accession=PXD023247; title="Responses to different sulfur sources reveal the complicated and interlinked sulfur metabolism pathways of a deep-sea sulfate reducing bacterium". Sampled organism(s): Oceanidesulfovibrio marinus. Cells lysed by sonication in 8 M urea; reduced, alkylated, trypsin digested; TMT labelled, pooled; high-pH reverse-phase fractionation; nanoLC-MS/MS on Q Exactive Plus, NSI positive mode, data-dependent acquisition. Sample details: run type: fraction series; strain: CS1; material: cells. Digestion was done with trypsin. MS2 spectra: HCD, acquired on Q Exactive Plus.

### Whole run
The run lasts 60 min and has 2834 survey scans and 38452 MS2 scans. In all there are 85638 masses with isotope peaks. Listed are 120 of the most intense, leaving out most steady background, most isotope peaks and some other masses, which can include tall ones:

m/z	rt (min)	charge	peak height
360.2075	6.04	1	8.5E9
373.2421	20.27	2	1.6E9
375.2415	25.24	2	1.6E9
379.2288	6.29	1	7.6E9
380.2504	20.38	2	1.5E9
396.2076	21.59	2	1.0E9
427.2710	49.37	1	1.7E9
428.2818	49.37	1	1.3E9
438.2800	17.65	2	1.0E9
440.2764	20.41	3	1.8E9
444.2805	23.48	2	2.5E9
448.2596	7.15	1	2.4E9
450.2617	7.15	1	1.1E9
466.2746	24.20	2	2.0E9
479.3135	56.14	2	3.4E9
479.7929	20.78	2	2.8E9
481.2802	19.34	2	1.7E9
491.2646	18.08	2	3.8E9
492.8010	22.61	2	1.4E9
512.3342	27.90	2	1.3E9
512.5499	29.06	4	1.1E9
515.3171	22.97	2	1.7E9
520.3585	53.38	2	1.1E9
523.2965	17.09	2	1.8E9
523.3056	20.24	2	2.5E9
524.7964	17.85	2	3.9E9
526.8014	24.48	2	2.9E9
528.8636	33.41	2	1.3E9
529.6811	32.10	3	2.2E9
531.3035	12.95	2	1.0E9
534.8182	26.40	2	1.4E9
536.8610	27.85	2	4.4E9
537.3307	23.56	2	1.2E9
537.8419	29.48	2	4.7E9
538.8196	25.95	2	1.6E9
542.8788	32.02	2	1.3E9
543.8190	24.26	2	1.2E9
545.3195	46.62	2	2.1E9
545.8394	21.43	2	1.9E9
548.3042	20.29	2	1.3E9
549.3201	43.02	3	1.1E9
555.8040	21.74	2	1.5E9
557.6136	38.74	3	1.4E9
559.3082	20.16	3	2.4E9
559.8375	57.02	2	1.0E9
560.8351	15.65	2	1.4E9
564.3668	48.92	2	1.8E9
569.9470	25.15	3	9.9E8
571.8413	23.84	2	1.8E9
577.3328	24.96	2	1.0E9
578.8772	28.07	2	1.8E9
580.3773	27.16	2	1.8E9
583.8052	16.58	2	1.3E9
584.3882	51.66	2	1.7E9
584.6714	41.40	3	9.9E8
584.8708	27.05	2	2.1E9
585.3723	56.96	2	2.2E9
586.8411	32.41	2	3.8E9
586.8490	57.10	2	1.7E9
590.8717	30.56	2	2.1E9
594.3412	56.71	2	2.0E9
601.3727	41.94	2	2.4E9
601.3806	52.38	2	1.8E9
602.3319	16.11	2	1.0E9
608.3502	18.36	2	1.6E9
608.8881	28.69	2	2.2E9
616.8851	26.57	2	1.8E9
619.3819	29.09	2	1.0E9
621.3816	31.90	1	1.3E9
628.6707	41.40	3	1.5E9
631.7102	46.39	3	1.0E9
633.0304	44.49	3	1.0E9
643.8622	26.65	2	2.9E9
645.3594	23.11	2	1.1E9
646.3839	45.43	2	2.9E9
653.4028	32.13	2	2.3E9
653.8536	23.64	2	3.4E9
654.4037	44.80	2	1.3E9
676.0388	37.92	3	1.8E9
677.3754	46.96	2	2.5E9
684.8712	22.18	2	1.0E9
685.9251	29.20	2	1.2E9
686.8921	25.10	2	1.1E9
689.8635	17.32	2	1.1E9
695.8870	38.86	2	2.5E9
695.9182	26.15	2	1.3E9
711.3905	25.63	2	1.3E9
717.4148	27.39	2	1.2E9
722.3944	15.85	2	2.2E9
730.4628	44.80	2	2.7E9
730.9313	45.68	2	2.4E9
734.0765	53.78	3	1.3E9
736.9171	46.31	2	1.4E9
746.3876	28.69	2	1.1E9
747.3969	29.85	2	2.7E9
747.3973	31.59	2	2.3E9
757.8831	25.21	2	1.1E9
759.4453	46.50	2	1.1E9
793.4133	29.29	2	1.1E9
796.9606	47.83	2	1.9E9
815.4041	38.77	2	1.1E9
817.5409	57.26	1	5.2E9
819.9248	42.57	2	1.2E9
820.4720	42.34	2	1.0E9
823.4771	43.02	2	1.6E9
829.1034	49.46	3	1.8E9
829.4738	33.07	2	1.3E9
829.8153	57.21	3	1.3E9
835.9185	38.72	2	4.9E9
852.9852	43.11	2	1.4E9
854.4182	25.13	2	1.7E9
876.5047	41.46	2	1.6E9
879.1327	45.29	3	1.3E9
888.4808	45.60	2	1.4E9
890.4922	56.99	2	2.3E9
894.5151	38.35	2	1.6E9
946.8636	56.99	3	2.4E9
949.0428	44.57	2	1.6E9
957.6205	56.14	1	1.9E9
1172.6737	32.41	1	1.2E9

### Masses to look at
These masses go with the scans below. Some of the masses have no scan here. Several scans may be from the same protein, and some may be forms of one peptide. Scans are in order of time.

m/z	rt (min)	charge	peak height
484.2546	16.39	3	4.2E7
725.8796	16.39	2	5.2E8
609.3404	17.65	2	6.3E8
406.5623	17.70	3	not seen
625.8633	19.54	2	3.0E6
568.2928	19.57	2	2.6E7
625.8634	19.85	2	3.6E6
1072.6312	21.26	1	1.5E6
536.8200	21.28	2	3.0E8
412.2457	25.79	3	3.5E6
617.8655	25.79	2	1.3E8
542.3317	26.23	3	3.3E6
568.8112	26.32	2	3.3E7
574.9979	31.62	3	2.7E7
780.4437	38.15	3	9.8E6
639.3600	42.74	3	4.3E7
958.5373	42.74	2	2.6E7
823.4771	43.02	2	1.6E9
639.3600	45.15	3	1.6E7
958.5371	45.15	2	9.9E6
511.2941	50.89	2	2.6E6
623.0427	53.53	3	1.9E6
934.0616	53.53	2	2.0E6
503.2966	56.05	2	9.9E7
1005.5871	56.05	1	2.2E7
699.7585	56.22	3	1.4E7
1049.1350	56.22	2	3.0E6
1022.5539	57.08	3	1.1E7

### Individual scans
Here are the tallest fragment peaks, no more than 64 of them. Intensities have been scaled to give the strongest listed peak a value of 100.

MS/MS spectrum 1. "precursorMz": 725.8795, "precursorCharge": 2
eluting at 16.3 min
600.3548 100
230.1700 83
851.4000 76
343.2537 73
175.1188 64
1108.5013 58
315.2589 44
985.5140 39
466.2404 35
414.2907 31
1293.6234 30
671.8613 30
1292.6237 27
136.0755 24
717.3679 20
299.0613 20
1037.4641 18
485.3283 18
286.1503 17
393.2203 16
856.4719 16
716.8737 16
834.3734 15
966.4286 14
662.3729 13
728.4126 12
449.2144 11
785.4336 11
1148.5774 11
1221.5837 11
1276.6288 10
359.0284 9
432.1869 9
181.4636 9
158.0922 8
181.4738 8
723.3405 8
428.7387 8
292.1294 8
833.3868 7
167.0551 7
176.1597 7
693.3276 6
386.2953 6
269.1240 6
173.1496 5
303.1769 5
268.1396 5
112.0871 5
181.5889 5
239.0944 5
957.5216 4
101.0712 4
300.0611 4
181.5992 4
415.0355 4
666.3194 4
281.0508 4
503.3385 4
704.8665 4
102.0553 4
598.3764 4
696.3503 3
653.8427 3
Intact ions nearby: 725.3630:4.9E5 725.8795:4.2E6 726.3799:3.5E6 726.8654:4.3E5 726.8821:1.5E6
Ions assigned: 175.1188 y1, 303.1769 y2, 466.2404 y3, 666.3194 y5, 723.3405 y6, 851.4000 y7, 966.4286 y8, 1037.4641 y9, 1108.5013 y10, 343.2537 b1, 414.2907 b2, 485.3283 b3, 600.3548 b4, 728.4126 b5, 785.4336 b6, 856.4719 b7, 985.5140 b8, 1148.5774 b9, 1276.6288 b10, 158.0922 y1-NH3, 286.1503 y2-NH3, 449.2144 y3-NH3, 833.3868 y7-H2O, 834.3734 y7-NH3, 315.2589 a1, 386.2953 a2, 957.5216 a8, 716.8737 p-H2O 2+, 717.3679 p-NH3 2+, 292.1294 int YQ, 101.0712 immonium Q, 102.0553 immonium E, 112.0871 immonium R-NH3, 136.0755 immonium Y, 230.1700 cleaved tag
Best candidate: [TMT6plex]-IAADQGAEYQR (confidence 99%)
Source protein: 3-isopropylmalate dehydratase large subunit (leuC, A0A6P1ZH56)

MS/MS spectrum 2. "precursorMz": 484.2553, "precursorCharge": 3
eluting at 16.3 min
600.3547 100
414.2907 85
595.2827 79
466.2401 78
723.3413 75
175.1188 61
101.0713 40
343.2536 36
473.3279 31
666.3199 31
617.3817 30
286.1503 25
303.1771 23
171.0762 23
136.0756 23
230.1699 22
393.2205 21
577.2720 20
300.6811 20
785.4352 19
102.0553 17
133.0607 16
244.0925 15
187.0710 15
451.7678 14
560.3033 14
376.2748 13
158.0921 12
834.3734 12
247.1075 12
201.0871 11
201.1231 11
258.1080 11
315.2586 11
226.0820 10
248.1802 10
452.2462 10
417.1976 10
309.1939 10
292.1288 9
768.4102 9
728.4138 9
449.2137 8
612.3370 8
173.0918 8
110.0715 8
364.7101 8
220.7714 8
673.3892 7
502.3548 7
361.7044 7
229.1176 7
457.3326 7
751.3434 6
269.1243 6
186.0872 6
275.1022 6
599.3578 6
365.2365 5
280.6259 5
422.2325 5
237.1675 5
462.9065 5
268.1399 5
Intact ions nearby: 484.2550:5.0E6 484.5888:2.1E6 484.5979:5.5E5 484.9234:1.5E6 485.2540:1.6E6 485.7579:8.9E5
Same neutral mass as scan 1, at another charge and at about the same time. The peaks in common include that scan's b4, b5, b6, y1, y2, y3, y5 and y6.
Ions assigned: 175.1188 y1, 303.1771 y2, 466.2401 y3, 595.2827 y4, 666.3199 y5, 723.3413 y6, 343.2536 b1, 414.2907 b2, 600.3547 b4, 728.4138 b5, 785.4352 b6, 158.0921 y1-NH3, 286.1503 y2-NH3, 449.2137 y3-NH3, 577.2720 y4-H2O, 834.3734 y7-NH3, 417.1976 y7-H2O 2+, 768.4102 b6-NH3, 315.2586 a1, 457.3326 a3, 173.0918 int AE-CO, 186.0872 int QG, 187.0710 int AD, 201.0871 int AE, 244.0925 int DQ, 258.1080 int AAD, 292.1288 int YQ, 101.0713 immonium Q, 102.0553 immonium E, 136.0756 immonium Y, 230.1699 cleaved tag
Best candidate: [TMT6plex]-IAADQGAEYQR (confidence 99%)
Source protein: 3-isopropylmalate dehydratase large subunit (leuC, A0A6P1ZH56)

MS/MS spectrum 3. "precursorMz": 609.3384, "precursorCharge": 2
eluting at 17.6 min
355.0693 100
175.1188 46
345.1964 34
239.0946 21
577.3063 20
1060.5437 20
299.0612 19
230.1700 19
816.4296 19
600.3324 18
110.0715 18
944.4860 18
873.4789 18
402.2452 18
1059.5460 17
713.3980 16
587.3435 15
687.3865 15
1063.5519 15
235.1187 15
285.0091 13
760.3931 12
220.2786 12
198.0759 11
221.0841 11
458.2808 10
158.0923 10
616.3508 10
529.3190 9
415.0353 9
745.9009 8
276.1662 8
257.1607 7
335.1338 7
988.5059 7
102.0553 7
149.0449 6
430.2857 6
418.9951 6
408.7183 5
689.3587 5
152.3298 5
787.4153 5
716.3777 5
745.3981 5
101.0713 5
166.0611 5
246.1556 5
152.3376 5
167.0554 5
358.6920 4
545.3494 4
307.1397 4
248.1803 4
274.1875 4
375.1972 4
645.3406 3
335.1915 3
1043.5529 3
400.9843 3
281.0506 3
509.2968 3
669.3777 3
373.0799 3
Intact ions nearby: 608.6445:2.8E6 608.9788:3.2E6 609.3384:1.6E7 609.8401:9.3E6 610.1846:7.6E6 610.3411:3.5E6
Ions assigned: 175.1188 y1, 274.1875 y2, 402.2452 y3, 689.3587 y6, 760.3931 y7, 873.4789 y8, 345.1964 b1, 458.2808 b2, 529.3190 b3, 616.3508 b4, 687.3865 b5, 816.4296 b6, 944.4860 b7, 1043.5529 b8, 158.0923 y1-NH3, 257.1607 y2-NH3, 669.3777 b5-H2O, 430.2857 a2, 600.3324 p-H2O 2+, 101.0713 immonium Q, 102.0553 immonium E, 230.1700 cleaved tag
Best candidate: [TMT6plex]-DIASAEQVR (confidence 99%)
Source protein: 3-isopropylmalate dehydratase large subunit (leuC, A0A6P1ZH56)

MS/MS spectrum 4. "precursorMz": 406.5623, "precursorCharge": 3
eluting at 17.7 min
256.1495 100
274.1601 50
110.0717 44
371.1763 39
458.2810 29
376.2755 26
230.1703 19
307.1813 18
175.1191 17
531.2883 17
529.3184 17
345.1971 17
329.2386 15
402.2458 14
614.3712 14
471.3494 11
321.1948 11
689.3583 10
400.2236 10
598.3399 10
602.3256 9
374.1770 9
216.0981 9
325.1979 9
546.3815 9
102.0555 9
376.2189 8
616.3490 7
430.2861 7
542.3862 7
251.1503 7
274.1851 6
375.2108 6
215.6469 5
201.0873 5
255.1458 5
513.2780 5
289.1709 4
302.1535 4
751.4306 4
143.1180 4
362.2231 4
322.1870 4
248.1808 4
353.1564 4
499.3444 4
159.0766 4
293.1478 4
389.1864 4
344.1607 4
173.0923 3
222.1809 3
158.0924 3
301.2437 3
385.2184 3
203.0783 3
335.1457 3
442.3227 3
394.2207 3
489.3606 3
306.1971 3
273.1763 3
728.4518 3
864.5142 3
The same neutral mass as scan 3, in a different charge state and at about the same time. The peaks in common include scan 3's b1, b2, b3, b4, y1, y2, y3 and y6.
Ions assigned: 175.1191 y1, 274.1851 y2, 402.2458 y3, 531.2883 y4, 602.3256 y5, 689.3583 y6, 345.1971 b1, 458.2810 b2, 529.3184 b3, 616.3490 b4, 158.0924 y1-NH3, 385.2184 y3-NH3, 513.2780 y4-H2O, 598.3399 b4-H2O, 430.2861 a2, 102.0555 immonium E, 230.1703 cleaved tag
Best candidate: [TMT6plex]-DIASAEQVR (confidence 99%)
Source protein: 3-isopropylmalate dehydratase large subunit (leuC, A0A6P1ZH56)

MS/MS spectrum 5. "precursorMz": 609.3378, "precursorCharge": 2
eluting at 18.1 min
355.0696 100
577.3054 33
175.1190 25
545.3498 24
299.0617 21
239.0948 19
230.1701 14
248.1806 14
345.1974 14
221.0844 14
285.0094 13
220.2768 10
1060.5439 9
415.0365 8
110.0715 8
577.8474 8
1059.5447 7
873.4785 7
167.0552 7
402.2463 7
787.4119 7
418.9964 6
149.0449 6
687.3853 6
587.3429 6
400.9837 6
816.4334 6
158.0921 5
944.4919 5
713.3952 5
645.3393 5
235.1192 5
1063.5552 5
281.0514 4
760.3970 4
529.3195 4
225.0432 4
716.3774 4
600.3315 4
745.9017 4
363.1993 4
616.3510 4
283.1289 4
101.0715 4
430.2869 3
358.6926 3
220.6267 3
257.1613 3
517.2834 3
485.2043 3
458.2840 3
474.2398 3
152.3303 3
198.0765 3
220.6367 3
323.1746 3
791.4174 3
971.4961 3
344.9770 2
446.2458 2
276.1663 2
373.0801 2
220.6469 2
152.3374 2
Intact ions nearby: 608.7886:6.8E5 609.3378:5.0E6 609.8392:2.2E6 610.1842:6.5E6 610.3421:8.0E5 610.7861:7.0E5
Same precursor as scan 3. Shared peaks include scan 3's b4, b5, b6, b7, y1, y3, y7 and y8.
Ions assigned: 175.1190 y1, 402.2463 y3, 760.3970 y7, 873.4785 y8, 345.1974 b1, 458.2840 b2, 529.3195 b3, 616.3510 b4, 687.3853 b5, 816.4334 b6, 944.4919 b7, 158.0921 y1-NH3, 257.1613 y2-NH3, 430.2869 a2, 600.3315 p-H2O 2+, 101.0715 immonium Q, 230.1701 cleaved tag
Best candidate: [TMT6plex]-DIASAEQVR (confidence 99%)
Source protein: 3-isopropylmalate dehydratase large subunit (leuC, A0A6P1ZH56)

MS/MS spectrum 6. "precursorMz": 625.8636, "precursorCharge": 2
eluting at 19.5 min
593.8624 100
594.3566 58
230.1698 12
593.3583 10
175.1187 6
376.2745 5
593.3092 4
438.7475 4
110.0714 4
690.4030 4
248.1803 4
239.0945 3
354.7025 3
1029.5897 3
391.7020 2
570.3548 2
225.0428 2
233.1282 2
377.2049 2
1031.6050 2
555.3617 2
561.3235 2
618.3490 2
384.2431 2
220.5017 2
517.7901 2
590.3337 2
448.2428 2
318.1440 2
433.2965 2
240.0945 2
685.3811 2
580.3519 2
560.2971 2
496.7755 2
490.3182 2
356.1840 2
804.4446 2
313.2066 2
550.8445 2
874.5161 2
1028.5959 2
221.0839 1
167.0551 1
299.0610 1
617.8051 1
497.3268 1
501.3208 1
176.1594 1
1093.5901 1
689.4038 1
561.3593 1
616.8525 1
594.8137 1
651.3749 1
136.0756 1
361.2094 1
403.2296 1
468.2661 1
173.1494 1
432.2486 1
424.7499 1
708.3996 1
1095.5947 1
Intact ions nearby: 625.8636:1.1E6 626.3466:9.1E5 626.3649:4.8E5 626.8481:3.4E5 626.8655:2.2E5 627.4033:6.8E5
Ions assigned: 376.2745 y1, 433.2965 y2, 490.3182 y3, 561.3593 y4, 690.4030 y5, 874.5161 y7, 377.2049 b1, 448.2428 b2, 561.3235 b3, 384.2431 b2-CH4SO, 497.3268 b3-CH4SO, 593.8624 p-CH4SO 2+, 616.8525 p-H2O 2+, 230.1698 cleaved tag
Best candidate: [TMT6plex]-M[Oxidation]AIEAGGK[TMT6plex] (confidence 90%)
Source protein: 3-isopropylmalate dehydratase large subunit (leuC, A0A6P1ZH56)

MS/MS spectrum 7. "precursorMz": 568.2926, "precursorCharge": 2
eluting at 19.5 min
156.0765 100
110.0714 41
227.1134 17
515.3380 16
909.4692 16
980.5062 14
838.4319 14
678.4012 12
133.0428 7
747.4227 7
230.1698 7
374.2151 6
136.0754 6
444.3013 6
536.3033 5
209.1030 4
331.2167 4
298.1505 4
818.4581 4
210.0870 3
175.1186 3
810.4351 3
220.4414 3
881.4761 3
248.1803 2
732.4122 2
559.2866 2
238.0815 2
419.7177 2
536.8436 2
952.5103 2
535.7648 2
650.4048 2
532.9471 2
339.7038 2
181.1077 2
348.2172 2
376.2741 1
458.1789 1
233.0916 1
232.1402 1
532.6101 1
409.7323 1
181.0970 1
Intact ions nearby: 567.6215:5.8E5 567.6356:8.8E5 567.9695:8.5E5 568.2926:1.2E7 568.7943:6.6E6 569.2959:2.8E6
Ions assigned: 156.0765 y1, 227.1134 y2, 298.1505 y3, 458.1789 y4, 331.2167 b1, 444.3013 b2, 515.3380 b3, 678.4012 b4, 838.4319 b5, 909.4692 b6, 980.5062 b7, 209.1030 y2-H2O, 650.4048 a4, 810.4351 a5, 881.4761 a6, 952.5103 a7, 559.2866 p-H2O 2+, 110.0714 immonium H, 133.0428 immonium C(cam), 136.0754 immonium Y, 230.1698 cleaved tag
Best candidate: [TMT6plex]-TLAYC[Carbamidomethyl]AAH (confidence 99%)
Source protein: 3-isopropylmalate dehydratase large subunit (leuC, A0A6P1ZH56)

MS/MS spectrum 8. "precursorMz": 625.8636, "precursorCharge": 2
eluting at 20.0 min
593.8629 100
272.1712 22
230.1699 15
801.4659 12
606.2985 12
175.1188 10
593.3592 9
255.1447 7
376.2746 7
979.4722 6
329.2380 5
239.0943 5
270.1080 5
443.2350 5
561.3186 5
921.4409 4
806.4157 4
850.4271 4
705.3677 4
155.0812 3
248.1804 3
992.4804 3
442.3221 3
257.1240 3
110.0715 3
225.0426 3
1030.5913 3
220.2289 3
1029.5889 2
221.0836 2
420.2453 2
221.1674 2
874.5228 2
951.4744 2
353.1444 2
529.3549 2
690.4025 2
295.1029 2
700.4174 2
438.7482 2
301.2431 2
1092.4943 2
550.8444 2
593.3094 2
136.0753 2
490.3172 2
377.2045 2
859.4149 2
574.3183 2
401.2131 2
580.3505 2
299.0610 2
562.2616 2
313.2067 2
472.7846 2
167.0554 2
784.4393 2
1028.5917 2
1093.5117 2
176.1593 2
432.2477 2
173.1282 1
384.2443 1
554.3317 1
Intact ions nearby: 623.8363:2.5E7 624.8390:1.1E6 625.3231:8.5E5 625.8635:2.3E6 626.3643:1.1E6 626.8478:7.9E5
Ions assigned: 376.2746 y1, 490.3172 y3, 690.4025 y5, 874.5228 y7, 377.2045 b1, 561.3186 b3, 384.2443 b2-CH4SO, 420.2453 a2, 593.8629 p-CH4SO 2+, 230.1699 cleaved tag
Best candidate: [TMT6plex]-M[Oxidation]AIEAGGK[TMT6plex] (confidence 25%)
Source protein: 3-isopropylmalate dehydratase large subunit (leuC, A0A6P1ZH56), if the peptide is right

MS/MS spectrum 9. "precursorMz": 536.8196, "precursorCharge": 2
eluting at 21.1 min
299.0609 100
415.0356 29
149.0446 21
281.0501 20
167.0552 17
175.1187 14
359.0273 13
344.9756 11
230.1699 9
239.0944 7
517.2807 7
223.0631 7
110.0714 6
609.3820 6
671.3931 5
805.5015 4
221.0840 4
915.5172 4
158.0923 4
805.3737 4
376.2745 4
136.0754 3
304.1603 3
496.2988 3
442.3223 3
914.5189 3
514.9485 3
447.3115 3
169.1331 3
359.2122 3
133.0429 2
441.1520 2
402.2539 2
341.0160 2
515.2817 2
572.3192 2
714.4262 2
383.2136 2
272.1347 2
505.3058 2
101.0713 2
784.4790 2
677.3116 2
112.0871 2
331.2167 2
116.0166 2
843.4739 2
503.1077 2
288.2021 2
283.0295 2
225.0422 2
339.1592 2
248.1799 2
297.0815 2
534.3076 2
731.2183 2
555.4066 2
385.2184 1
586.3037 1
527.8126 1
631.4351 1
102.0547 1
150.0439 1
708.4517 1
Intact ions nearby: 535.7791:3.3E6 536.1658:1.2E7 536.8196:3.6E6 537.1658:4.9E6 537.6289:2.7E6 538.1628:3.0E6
Ions assigned: 175.1187 y1, 714.4262 y8, 359.2122 b1, 572.3192 b4, 671.3931 b5, 784.4790 b6, 158.0923 y1-NH3, 272.1347 y3-NH3, 385.2184 y4-NH3, 331.2167 a1, 527.8126 p-H2O 2+, 102.0547 immonium E, 112.0871 immonium R-NH3, 230.1699 cleaved tag
Best candidate: [TMT6plex]-EAAAVLGGR (confidence 90%)
Source protein: 3-isopropylmalate dehydratase large subunit (leuC, A0A6P1ZH56)

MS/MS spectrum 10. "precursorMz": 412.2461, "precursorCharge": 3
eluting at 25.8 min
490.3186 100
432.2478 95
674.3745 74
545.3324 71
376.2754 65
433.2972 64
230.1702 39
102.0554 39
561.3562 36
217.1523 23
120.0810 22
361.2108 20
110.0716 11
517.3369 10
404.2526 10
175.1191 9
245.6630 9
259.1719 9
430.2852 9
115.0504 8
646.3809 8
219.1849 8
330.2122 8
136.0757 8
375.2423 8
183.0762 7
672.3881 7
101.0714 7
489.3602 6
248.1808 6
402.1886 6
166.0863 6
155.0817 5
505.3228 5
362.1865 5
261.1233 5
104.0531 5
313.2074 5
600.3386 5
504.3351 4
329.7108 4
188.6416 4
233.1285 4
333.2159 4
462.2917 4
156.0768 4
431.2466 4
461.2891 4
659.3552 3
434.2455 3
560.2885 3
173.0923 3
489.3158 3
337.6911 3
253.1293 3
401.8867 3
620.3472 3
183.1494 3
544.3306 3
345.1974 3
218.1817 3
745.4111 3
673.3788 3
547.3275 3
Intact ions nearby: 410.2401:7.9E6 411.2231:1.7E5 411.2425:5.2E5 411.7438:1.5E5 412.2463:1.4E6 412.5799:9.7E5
Relative to scan 6, this peptide measures about 16.00 Da lighter. Recurring here: scan 6's y1, y2, y3 and y4. Shifted by that mass: scan 6's b1 to 361.2108, b2 to 432.2478, b3 to 545.3324.
Ions assigned: 376.2754 y1, 188.6416 y1 2+, 433.2972 y2, 217.1523 y2 2+, 490.3186 y3, 245.6630 y3 2+, 561.3562 y4, 361.2108 b1, 432.2478 b2, 545.3324 b3, 674.3745 b4, 745.4111 b5, 544.3306 y4-NH3, 672.3881 y5-H2O, 333.2159 a1, 404.2526 a2, 517.3369 a3, 646.3809 a4, 115.0504 int GG, 102.0554 immonium E, 104.0531 immonium M, 230.1702 cleaved tag
Best candidate: [TMT6plex]-MAIEAGGK[TMT6plex] (confidence 99%)
Source protein: 3-isopropylmalate dehydratase large subunit (leuC, A0A6P1ZH56)

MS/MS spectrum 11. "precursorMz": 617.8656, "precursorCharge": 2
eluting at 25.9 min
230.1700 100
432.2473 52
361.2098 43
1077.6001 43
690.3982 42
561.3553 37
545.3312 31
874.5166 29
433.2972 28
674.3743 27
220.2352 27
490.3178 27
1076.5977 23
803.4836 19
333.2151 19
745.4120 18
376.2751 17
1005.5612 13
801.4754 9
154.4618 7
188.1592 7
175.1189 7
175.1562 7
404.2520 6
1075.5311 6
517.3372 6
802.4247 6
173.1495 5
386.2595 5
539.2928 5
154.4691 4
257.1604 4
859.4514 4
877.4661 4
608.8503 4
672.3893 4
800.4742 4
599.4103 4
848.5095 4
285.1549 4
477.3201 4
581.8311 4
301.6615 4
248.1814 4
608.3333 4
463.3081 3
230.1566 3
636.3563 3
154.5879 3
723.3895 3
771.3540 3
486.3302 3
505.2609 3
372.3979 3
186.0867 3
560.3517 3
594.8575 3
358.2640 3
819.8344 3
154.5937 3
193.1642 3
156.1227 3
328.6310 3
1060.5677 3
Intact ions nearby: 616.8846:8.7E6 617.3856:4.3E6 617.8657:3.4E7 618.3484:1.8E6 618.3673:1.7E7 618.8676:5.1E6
The same neutral mass as scan 10, in a different charge state and at about the same time. The peaks in common include that scan's b2, b3, b4, b5, y1, y2, y3 and y4.
Ions assigned: 376.2751 y1, 433.2972 y2, 490.3178 y3, 561.3553 y4, 690.3982 y5, 803.4836 y6, 874.5166 y7, 361.2098 b1, 432.2473 b2, 545.3312 b3, 674.3743 b4, 745.4120 b5, 802.4247 b6, 859.4514 b7, 358.2640 y1-H2O, 672.3893 y5-H2O, 333.2151 a1, 404.2520 a2, 517.3372 a3, 186.0867 int AGG, 230.1700 cleaved tag
Best candidate: [TMT6plex]-MAIEAGGK[TMT6plex] (confidence 99%)
Source protein: 3-isopropylmalate dehydratase large subunit (leuC, A0A6P1ZH56)

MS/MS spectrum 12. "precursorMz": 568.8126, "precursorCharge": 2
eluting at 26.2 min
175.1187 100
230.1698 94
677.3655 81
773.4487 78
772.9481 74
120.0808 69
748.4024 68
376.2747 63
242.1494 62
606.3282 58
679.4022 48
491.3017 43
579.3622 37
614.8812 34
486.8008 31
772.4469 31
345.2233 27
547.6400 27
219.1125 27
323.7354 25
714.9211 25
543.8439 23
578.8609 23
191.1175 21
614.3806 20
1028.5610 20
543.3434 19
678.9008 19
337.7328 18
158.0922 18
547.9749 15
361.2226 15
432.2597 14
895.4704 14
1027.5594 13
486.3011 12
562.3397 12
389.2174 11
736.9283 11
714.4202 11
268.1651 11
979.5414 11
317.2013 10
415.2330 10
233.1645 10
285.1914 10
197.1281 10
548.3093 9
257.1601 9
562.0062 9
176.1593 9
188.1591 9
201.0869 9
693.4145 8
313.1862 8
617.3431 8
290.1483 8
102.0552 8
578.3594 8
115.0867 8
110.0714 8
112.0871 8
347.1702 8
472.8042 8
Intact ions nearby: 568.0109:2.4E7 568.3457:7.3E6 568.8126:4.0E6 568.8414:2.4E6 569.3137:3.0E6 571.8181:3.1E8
Ions assigned: 376.2747 y1, 491.3017 y2, 606.3282 y3, 677.3655 y4, 748.4024 y5, 895.4704 y6, 242.1494 b3, 389.2174 b4, 361.2226 a4, 290.1483 int FAA, 120.0808 immonium F, 230.1698 cleaved tag
Best candidate: AGLFAADDK[TMT6plex] (confidence 99%)
Source protein: 3-isopropylmalate dehydratase large subunit (leuC, A0A6P1ZH56)

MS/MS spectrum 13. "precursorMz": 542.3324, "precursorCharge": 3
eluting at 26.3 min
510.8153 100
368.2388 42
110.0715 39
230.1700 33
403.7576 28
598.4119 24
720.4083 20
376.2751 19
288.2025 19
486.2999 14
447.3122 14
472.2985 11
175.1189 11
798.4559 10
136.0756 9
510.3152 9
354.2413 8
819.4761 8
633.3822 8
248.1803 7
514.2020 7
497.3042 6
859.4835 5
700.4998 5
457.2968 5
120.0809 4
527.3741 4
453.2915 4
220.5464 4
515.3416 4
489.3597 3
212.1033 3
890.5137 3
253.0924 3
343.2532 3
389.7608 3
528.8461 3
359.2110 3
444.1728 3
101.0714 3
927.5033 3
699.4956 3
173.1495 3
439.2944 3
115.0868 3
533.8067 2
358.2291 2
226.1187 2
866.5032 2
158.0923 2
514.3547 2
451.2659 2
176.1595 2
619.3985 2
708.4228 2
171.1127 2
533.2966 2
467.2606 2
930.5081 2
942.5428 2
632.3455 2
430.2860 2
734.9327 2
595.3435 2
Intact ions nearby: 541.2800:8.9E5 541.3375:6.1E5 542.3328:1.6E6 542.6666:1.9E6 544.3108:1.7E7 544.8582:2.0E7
Ions assigned: 376.2751 y1, 447.3122 y2, 633.3822 y4, 720.4083 y5, 819.4761 y6, 890.5137 y7, 343.2532 b1, 527.3741 b3, 598.4119 b4, 368.2388 b5 2+, 403.7576 b6 2+, 453.2915 b7 2+, 430.2860 y2-NH3, 110.0715 immonium H, 230.1700 cleaved tag
Best candidate: [TMT6plex]-LLAAHAVSGEAK[TMT6plex] (confidence 99%)
Source protein: 3-isopropylmalate dehydratase large subunit (leuC, A0A6P1ZH56)

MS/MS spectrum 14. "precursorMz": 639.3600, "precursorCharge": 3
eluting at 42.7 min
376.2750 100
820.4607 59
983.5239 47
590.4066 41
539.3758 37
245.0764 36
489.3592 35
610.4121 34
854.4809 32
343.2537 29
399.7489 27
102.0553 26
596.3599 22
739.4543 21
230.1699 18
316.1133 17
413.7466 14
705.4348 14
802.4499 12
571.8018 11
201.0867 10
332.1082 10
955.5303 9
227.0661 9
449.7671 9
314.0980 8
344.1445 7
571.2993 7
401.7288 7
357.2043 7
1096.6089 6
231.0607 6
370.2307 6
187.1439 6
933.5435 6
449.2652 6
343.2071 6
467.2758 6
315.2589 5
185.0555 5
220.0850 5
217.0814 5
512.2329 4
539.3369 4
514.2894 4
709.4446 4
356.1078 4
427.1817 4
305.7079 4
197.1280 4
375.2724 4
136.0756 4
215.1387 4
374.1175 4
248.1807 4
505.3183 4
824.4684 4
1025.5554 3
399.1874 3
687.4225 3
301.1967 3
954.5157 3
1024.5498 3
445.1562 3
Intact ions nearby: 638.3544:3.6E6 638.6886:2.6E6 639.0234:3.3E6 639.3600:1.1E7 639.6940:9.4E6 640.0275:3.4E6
Ions assigned: 376.2750 y1, 489.3592 y2, 590.4066 y3, 705.4348 y4, 820.4607 y5, 933.5435 y6, 467.2758 y6 2+, 343.2537 b1, 539.3758 b3, 610.4121 b4, 739.4543 b5, 854.4809 b6, 983.5239 b7, 1096.6089 b8, 687.4225 y4-H2O, 802.4499 y5-H2O, 401.7288 y5-H2O 2+, 315.2589 a1, 955.5303 a7, 187.1439 int TI-CO, 197.1280 int PV, 201.0867 int AE, 215.1387 int TI, 217.0814 int DT, 227.0661 int ED-H2O, 231.0607 int N[Deamidated]D, 245.0764 int ED, 314.0980 int N[Deamidated]DT-H2O, 316.1133 int AED, 332.1082 int N[Deamidated]DT, 344.1445 int LN[Deamidated]D, 356.1078 int EDE-H2O, 374.1175 int EDE, 445.1562 int AEDE, 512.2329 int PVAED, 102.0553 immonium E, 230.1699 cleaved tag
Best candidate: [TMT6plex]-LPVAEDELN[Deamidated]DTIK[TMT6plex] (confidence 99%)
Source protein: Uncharacterized protein (E8L03_09630, A0ABX6NEY7)

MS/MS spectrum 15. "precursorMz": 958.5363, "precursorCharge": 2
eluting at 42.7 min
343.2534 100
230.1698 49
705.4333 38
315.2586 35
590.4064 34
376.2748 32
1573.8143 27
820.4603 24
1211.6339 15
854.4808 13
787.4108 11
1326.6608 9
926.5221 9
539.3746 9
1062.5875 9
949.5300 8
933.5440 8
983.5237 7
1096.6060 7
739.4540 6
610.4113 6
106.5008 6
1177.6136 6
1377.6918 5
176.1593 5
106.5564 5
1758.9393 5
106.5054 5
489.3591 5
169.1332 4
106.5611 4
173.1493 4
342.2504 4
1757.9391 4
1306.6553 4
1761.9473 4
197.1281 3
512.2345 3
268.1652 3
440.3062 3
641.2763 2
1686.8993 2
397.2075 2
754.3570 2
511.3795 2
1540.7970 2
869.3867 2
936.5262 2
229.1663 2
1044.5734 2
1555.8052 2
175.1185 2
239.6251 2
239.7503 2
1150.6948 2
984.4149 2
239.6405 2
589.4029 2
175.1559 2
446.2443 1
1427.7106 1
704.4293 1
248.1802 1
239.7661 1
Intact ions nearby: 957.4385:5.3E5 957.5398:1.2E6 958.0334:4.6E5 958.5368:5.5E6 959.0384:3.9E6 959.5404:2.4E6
The same neutral mass as scan 14, in a different charge state and at about the same time. Recurring here: scan 14's b7, b8, y1, y2, y3, y4, y5 and y6.
Ions assigned: 376.2748 y1, 489.3591 y2, 590.4064 y3, 705.4333 y4, 820.4603 y5, 933.5440 y6, 1062.5875 y7, 1177.6136 y8, 1306.6553 y9, 1377.6918 y10, 1573.8143 y12, 787.4108 y12 2+, 343.2534 b1, 440.3062 b2, 539.3746 b3, 610.4113 b4, 739.4540 b5, 854.4808 b6, 983.5237 b7, 1096.6060 b8, 1211.6339 b9, 1326.6608 b10, 1427.7106 b11, 1540.7970 b12, 1044.5734 y7-H2O, 1555.8052 y12-H2O, 315.2586 a1, 511.3795 a3, 949.5300 p-H2O 2+, 169.1332 int PV-CO, 197.1281 int PV, 268.1652 int PVA, 397.2075 int PVAE, 512.2345 int PVAED, 641.2763 int PVAEDE, 230.1698 cleaved tag
Best candidate: [TMT6plex]-LPVAEDELN[Deamidated]DTIK[TMT6plex] (confidence 99%)
Source protein: Uncharacterized protein (E8L03_09630, A0ABX6NEY7)

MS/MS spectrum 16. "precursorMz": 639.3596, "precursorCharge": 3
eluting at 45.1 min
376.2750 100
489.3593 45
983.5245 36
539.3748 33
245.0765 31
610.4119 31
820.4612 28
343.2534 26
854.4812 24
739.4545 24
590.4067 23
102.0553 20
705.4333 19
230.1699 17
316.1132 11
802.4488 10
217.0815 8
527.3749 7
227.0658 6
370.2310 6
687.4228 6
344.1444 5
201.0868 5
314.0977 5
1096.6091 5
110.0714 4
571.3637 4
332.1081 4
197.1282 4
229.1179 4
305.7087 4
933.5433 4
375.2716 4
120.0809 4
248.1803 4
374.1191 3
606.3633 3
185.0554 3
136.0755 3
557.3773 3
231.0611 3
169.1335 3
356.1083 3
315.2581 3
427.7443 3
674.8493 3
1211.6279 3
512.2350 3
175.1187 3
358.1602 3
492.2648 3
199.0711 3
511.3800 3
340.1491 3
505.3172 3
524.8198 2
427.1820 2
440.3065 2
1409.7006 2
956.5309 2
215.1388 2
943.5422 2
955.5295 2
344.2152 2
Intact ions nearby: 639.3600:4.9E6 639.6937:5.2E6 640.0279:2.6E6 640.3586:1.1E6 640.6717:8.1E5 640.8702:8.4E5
The same neutral mass as scan 15, in a different charge state, but 2 min later. The peaks in common include scan 15's b8, b9, y1, y2, y3, y4, y5 and y6.
Ions assigned: 376.2750 y1, 489.3593 y2, 590.4067 y3, 705.4333 y4, 820.4612 y5, 933.5433 y6, 343.2534 b1, 440.3065 b2, 539.3748 b3, 610.4119 b4, 739.4545 b5, 854.4812 b6, 983.5245 b7, 1096.6091 b8, 1211.6279 b9, 687.4228 y4-H2O, 344.2152 y4-H2O 2+, 802.4488 y5-H2O, 1409.7006 b11-H2O, 315.2581 a1, 511.3800 a3, 955.5295 a7, 169.1335 int PV-CO, 197.1282 int PV, 199.0711 int DT-H2O, 201.0868 int AE, 215.1388 int TI, 217.0815 int DT, 227.0658 int ED-H2O, 229.1179 int LN[Deamidated], 231.0611 int N[Deamidated]D, 245.0765 int ED, 314.0977 int N[Deamidated]DT-H2O, 316.1132 int AED, 332.1081 int N[Deamidated]DT, 340.1491 int DEL-H2O, 344.1444 int LN[Deamidated]D, 356.1083 int EDE-H2O, 358.1602 int DEL, 374.1191 int EDE, 512.2350 int PVAED, 102.0553 immonium E, 230.1699 cleaved tag, 956.5309 a7 M+1
Best candidate: [TMT6plex]-LPVAEDELN[Deamidated]DTIK[TMT6plex] (confidence 99%)
Source protein: Uncharacterized protein (E8L03_09630, A0ABX6NEY7)

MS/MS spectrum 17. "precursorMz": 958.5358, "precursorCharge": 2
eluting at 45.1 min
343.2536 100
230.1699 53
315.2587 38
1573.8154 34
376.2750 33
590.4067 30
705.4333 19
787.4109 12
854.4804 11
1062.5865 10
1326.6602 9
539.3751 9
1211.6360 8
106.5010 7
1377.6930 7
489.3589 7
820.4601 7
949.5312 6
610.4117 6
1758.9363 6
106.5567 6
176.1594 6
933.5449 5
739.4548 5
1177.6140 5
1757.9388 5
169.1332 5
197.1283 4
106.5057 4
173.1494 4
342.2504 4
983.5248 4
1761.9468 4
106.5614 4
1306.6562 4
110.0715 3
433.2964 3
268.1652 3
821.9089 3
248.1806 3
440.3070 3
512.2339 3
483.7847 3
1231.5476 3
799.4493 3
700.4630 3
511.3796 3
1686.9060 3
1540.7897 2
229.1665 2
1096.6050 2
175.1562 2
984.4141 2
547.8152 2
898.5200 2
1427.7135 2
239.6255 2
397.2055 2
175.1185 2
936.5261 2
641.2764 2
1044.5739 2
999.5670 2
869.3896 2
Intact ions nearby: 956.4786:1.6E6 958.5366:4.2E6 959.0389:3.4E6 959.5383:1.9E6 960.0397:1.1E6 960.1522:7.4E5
The same neutral mass as scan 16, in a different charge state and at about the same time. Recurring here: that scan's b8, b9, y1, y2, y3, y4, y5 and y6.
Ions assigned: 376.2750 y1, 489.3589 y2, 590.4067 y3, 705.4333 y4, 820.4601 y5, 933.5449 y6, 1062.5865 y7, 1177.6140 y8, 1306.6562 y9, 1377.6930 y10, 1573.8154 y12, 787.4109 y12 2+, 343.2536 b1, 440.3070 b2, 539.3751 b3, 610.4117 b4, 739.4548 b5, 854.4804 b6, 983.5248 b7, 1096.6050 b8, 1211.6360 b9, 1326.6602 b10, 1427.7135 b11, 1540.7897 b12, 1044.5739 y7-H2O, 315.2587 a1, 511.3796 a3, 949.5312 p-H2O 2+, 169.1332 int PV-CO, 197.1283 int PV, 268.1652 int PVA, 397.2055 int PVAE, 512.2339 int PVAED, 641.2764 int PVAEDE, 230.1699 cleaved tag
Best candidate: [TMT6plex]-LPVAEDELN[Deamidated]DTIK[TMT6plex] (confidence 99%)
Source protein: Uncharacterized protein (E8L03_09630, A0ABX6NEY7)

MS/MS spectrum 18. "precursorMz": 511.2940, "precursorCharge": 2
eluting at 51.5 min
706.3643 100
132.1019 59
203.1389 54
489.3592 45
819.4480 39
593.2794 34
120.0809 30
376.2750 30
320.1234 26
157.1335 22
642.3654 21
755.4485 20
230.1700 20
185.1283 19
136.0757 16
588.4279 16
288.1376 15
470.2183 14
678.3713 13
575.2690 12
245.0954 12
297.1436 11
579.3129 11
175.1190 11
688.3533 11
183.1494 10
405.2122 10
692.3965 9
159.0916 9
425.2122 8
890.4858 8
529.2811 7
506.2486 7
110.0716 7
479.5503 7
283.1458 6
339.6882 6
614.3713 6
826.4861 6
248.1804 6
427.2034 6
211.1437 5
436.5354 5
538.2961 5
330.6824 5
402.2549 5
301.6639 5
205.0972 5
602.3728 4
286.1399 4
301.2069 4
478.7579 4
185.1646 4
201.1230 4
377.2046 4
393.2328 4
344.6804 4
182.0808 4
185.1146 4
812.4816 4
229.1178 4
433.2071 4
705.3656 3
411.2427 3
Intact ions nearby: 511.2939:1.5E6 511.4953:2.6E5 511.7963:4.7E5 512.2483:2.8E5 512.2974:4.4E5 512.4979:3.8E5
Ions assigned: 132.1019 y1, 203.1389 y2, 377.2046 b1, 506.2486 b2, 593.2794 b3, 706.3643 b4, 819.4480 b5, 890.4858 b6, 185.1283 y2-H2O, 529.2811 b3-CH4SO, 575.2690 b3-H2O, 642.3654 b4-CH4SO, 688.3533 b4-H2O, 755.4485 b5-CH4SO, 826.4861 b6-CH4SO, 678.3713 a4, 230.1700 cleaved tag
Best candidate: [TMT6plex]-M[Oxidation]ESILAL (confidence 99%)
Source protein: Uncharacterized protein (E8L03_09630, A0ABX6NEY7)

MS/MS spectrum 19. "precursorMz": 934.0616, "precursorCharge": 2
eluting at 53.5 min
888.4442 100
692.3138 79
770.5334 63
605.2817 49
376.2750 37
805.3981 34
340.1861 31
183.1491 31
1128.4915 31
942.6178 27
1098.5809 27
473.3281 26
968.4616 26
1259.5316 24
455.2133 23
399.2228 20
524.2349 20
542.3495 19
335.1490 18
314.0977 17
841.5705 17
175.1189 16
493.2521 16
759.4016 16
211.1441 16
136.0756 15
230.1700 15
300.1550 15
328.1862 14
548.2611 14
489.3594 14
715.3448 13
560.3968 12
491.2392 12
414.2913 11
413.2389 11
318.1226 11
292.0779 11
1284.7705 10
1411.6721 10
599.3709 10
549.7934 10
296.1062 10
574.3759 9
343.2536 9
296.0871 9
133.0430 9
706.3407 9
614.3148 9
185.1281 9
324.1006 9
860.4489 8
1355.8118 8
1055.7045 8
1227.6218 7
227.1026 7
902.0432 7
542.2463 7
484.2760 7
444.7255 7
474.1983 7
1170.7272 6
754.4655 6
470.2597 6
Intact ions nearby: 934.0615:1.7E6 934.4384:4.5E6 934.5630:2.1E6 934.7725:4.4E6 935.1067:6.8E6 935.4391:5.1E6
Ions assigned: 376.2750 y1, 489.3594 y2, 560.3968 y3, 770.5334 y5, 841.5705 y6, 942.6178 y7, 1055.7045 y8, 1170.7272 y9, 1284.7705 y10, 1355.8118 y11, 328.1862 b3, 399.2228 b4, 300.1550 int DLA, 413.2389 int DLAL, 230.1700 cleaved tag
Best candidate: VDLALANDITAPLAIK[TMT6plex] (confidence 99%)
Source protein: 3-isopropylmalate dehydratase large subunit (leuC, A0A6P1ZH56)

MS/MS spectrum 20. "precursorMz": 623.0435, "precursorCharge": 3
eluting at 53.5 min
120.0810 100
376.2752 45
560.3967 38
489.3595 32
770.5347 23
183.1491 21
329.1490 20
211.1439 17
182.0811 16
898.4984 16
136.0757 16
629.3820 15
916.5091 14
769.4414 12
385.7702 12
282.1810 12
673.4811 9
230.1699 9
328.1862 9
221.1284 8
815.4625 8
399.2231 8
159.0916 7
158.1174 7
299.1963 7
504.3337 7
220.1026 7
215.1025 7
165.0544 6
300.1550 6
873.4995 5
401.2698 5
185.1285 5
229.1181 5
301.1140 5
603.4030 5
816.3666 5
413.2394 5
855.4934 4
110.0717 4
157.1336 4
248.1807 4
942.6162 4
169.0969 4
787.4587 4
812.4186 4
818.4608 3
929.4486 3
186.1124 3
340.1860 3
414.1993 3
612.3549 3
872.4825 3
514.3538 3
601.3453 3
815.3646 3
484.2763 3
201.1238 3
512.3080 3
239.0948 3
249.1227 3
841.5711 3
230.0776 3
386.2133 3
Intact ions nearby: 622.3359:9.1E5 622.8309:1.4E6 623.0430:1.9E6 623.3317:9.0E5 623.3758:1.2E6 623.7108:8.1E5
Same neutral mass as scan 19, at another charge and at about the same time. The peaks in common include that scan's b3, b4, y1, y2, y3, y5, y6 and y7.
Ions assigned: 376.2752 y1, 489.3595 y2, 560.3967 y3, 673.4811 y4, 770.5347 y5, 385.7702 y5 2+, 841.5711 y6, 942.6162 y7, 215.1025 b2, 328.1862 b3, 399.2231 b4, 512.3080 b5, 812.4186 b8, 282.1810 int APL, 300.1550 int DLA, 301.1140 int AND, 413.2394 int DLAL, 414.1993 int LAND, 230.1699 cleaved tag
Best candidate: VDLALANDITAPLAIK[TMT6plex] (confidence 99%)
Source protein: 3-isopropylmalate dehydratase large subunit (leuC, A0A6P1ZH56)

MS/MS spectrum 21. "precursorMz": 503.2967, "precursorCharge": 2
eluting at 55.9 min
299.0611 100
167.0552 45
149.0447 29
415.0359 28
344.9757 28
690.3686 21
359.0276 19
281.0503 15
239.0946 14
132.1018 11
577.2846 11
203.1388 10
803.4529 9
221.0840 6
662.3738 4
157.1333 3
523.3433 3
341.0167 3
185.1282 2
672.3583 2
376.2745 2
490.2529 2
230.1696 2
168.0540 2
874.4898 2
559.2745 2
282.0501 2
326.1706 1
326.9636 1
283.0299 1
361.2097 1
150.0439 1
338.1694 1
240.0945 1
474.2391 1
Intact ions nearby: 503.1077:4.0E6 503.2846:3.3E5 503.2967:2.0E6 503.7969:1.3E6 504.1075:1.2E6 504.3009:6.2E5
Compared with scan 18, this peptide measures about 15.99 Da lighter. Shared peaks include that scan's y1 and y2. Moved by the same mass: scan 18's b1 to 361.2097, b2 to 490.2529, b3 to 577.2846, b4 to 690.3686, b5 to 803.4529.
Ions assigned: 132.1018 y1, 203.1388 y2, 361.2097 b1, 490.2529 b2, 577.2846 b3, 690.3686 b4, 803.4529 b5, 874.4898 b6, 185.1282 y2-H2O, 559.2745 b3-H2O, 672.3583 b4-H2O, 662.3738 a4, 230.1696 cleaved tag
Best candidate: [TMT6plex]-MESILAL (confidence 99%)
Source protein: Uncharacterized protein (E8L03_09630, A0ABX6NEY7)

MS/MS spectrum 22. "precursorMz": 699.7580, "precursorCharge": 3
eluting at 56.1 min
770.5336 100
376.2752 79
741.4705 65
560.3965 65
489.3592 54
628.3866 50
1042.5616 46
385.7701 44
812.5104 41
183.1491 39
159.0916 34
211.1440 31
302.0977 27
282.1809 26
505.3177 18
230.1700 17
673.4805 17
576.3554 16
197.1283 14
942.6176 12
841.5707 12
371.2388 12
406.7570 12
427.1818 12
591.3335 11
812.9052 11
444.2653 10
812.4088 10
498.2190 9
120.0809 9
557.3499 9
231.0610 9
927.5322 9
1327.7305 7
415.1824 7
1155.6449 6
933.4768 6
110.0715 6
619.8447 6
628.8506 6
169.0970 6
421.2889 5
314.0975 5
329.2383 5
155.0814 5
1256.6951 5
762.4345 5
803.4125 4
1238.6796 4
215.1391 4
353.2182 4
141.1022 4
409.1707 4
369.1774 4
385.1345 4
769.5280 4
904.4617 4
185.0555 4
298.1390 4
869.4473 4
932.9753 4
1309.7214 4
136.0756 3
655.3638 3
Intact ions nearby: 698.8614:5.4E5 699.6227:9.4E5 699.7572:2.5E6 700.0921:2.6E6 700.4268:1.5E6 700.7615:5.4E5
Compared with scan 20, the neutral mass is about 230.14 Da heavier. Shared peaks include scan 20's y1, y2, y3, y4, y5, y5 2+, y6 and y7. Shifted by that mass: scan 20's b8 to 1042.5616.
Ions assigned: 376.2752 y1, 489.3592 y2, 560.3965 y3, 673.4805 y4, 770.5336 y5, 385.7701 y5 2+, 841.5707 y6, 421.2889 y6 2+, 942.6176 y7, 329.2383 b1, 444.2653 b2, 557.3499 b3, 628.3866 b4, 741.4705 b5, 812.5104 b6, 927.5322 b7, 1042.5616 b8, 1155.6449 b9, 1256.6951 b10, 1327.7305 b11, 1238.6796 b10-H2O, 1309.7214 b11-H2O, 141.1022 int AP-CO, 169.0970 int AP, 183.1491 int PL-CO, 197.1283 int IT-H2O, 211.1440 int PL, 215.1391 int IT, 231.0610 int N[Deamidated]D, 282.1809 int APL, 302.0977 int AN[Deamidated]D, 353.2182 int APLA, 415.1824 int LAN[Deamidated]D, 230.1700 cleaved tag
Best candidate: [TMT6plex]-VDLALAN[Deamidated]DITAPLAIK[TMT6plex] (confidence 99%)
Source protein: 3-isopropylmalate dehydratase large subunit (leuC, A0A6P1ZH56)

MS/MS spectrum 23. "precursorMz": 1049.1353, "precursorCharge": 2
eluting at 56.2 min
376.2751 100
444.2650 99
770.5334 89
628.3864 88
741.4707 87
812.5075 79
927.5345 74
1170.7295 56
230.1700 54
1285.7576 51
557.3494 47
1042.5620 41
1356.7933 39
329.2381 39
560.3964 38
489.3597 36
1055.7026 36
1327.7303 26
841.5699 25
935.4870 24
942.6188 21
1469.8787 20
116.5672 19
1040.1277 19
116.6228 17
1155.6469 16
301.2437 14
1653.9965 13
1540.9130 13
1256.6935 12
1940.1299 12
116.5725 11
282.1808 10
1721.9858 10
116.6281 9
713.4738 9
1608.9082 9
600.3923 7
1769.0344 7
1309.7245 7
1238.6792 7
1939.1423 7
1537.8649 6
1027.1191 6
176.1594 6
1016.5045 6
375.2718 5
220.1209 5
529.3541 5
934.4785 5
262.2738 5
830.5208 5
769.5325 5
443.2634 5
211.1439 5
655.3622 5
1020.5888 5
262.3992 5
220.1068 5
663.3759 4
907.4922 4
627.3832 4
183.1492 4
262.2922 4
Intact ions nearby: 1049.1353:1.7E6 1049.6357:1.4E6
Same neutral mass as scan 22, at another charge and at about the same time. The peaks in common include that scan's b10, b11, y1, y2, y3, y5, y6 and y7.
Ions assigned: 376.2751 y1, 489.3597 y2, 560.3964 y3, 770.5334 y5, 841.5699 y6, 942.6188 y7, 1055.7026 y8, 1170.7295 y9, 1285.7576 y10, 1356.7933 y11, 1469.8787 y12, 1540.9130 y13, 1653.9965 y14, 1769.0344 y15, 329.2381 b1, 444.2650 b2, 557.3494 b3, 628.3864 b4, 741.4707 b5, 812.5075 b6, 927.5345 b7, 1042.5620 b8, 1155.6469 b9, 1256.6935 b10, 1327.7303 b11, 1537.8649 b13, 1608.9082 b14, 1721.9858 b15, 1238.6792 b10-H2O, 1309.7245 b11-H2O, 301.2437 a1, 529.3541 a3, 600.3923 a4, 713.4738 a5, 1040.1277 p-H2O 2+, 183.1492 int PL-CO, 211.1439 int PL, 282.1808 int APL, 230.1700 cleaved tag
Best candidate: [TMT6plex]-VDLALAN[Deamidated]DITAPLAIK[TMT6plex] (confidence 99%)
Source protein: 3-isopropylmalate dehydratase large subunit (leuC, A0A6P1ZH56)

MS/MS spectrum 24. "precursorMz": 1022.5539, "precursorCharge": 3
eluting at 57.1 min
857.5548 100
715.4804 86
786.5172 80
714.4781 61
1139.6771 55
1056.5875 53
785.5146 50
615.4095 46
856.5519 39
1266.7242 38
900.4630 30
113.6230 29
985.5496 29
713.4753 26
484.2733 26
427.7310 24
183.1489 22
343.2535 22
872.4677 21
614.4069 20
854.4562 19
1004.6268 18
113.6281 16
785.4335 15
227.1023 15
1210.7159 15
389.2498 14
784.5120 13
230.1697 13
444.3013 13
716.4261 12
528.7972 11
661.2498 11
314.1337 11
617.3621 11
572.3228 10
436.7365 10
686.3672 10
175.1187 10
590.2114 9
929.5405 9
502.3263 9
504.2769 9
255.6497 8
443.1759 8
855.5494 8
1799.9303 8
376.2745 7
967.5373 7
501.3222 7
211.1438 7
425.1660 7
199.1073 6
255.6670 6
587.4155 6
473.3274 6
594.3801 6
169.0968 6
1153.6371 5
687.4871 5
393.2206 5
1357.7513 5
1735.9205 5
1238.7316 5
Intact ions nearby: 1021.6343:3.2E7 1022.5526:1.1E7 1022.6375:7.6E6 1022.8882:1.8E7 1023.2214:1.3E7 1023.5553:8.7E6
Ions assigned: 175.1187 y1, 389.2498 y3, 504.2769 y4, 617.3621 y5, 716.4261 y6, 929.5405 y8, 1139.6771 y10, 1210.7159 y11, 1357.7513 y12, 1799.9303 y16, 900.4630 y16 2+, 343.2535 b1, 572.3228 b4, 686.3672 b5, 785.4335 b6, 872.4677 b7, 985.5496 b8, 1056.5875 b9, 1153.6371 b10, 1266.7242 b11, 1735.9205 y16-CH4SO, 854.4562 b7-H2O, 967.5373 b8-H2O, 1238.7316 a11, 314.1337 int PES, 443.1759 int PESE, 590.2114 int PESEM[Oxidation], 661.2498 int PESEM[Oxidation]A, 230.1697 cleaved tag
Best candidate: [TMT6plex]-LGGDNVSIAPIPESEM[Oxidation]APINVVLDTLR (confidence 99%)
Source protein: Uncharacterized protein (E8L03_09630, A0ABX6NEY7)

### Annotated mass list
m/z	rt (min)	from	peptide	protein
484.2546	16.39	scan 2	[TMT6plex]-IAADQGAEYQR	leuC
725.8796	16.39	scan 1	[TMT6plex]-IAADQGAEYQR	leuC
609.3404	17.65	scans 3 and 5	[TMT6plex]-DIASAEQVR	leuC
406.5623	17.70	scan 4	[TMT6plex]-DIASAEQVR	leuC
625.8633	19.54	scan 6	[TMT6plex]-M[Oxidation]AIEAGGK[TMT6plex]	leuC
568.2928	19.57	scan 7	[TMT6plex]-TLAYC[Carbamidomethyl]AAH	leuC
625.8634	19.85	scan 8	[TMT6plex]-M[Oxidation]AIEAGGK[TMT6plex] (only a guess)	leuC, if the peptide is right
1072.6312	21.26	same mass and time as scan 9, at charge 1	[TMT6plex]-EAAAVLGGR	leuC
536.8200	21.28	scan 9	[TMT6plex]-EAAAVLGGR	leuC
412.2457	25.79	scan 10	[TMT6plex]-MAIEAGGK[TMT6plex]	leuC
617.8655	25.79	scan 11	[TMT6plex]-MAIEAGGK[TMT6plex]	leuC
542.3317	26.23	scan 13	[TMT6plex]-LLAAHAVSGEAK[TMT6plex]	leuC
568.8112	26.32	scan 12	AGLFAADDK[TMT6plex]	leuC
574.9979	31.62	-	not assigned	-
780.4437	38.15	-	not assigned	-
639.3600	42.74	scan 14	[TMT6plex]-LPVAEDELN[Deamidated]DTIK[TMT6plex]	Uncharacterized protein (A0ABX6NEY7)
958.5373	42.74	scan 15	[TMT6plex]-LPVAEDELN[Deamidated]DTIK[TMT6plex]	Uncharacterized protein (A0ABX6NEY7)
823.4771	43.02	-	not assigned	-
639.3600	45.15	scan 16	[TMT6plex]-LPVAEDELN[Deamidated]DTIK[TMT6plex]	Uncharacterized protein (A0ABX6NEY7)
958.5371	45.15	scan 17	[TMT6plex]-LPVAEDELN[Deamidated]DTIK[TMT6plex]	Uncharacterized protein (A0ABX6NEY7)
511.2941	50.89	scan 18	[TMT6plex]-M[Oxidation]ESILAL	Uncharacterized protein (A0ABX6NEY7)
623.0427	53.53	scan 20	VDLALANDITAPLAIK[TMT6plex]	leuC
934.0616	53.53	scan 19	VDLALANDITAPLAIK[TMT6plex]	leuC
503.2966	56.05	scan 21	[TMT6plex]-MESILAL	Uncharacterized protein (A0ABX6NEY7)
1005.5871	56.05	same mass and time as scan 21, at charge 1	[TMT6plex]-MESILAL	Uncharacterized protein (A0ABX6NEY7)
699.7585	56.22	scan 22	[TMT6plex]-VDLALAN[Deamidated]DITAPLAIK[TMT6plex]	leuC
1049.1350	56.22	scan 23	[TMT6plex]-VDLALAN[Deamidated]DITAPLAIK[TMT6plex]	leuC
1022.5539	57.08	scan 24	[TMT6plex]-LGGDNVSIAPIPESEM[Oxidation]APINVVLDTLR	Uncharacterized protein (A0ABX6NEY7)

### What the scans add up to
- Scans 1, 2, 3, 4, 5, 6, 7, 9, 10, 11, 12, 13, 19, 20, 22 and 23: 8 peptides of 3-isopropylmalate dehydratase large subunit (leuC, A0A6P1ZH56). These scans cover residues 9-20, 29-44, 72-80, 217-241, 249-259 and 310-318 of its 419 residues. Scan 8 may belong here too.
- Scans 14, 15, 16, 17, 18, 21 and 24: 3 peptides of Uncharacterized protein (E8L03_09630, A0ABX6NEY7). These scans cover residues 11-17, 83-109 and 174-186 of its 247 residues.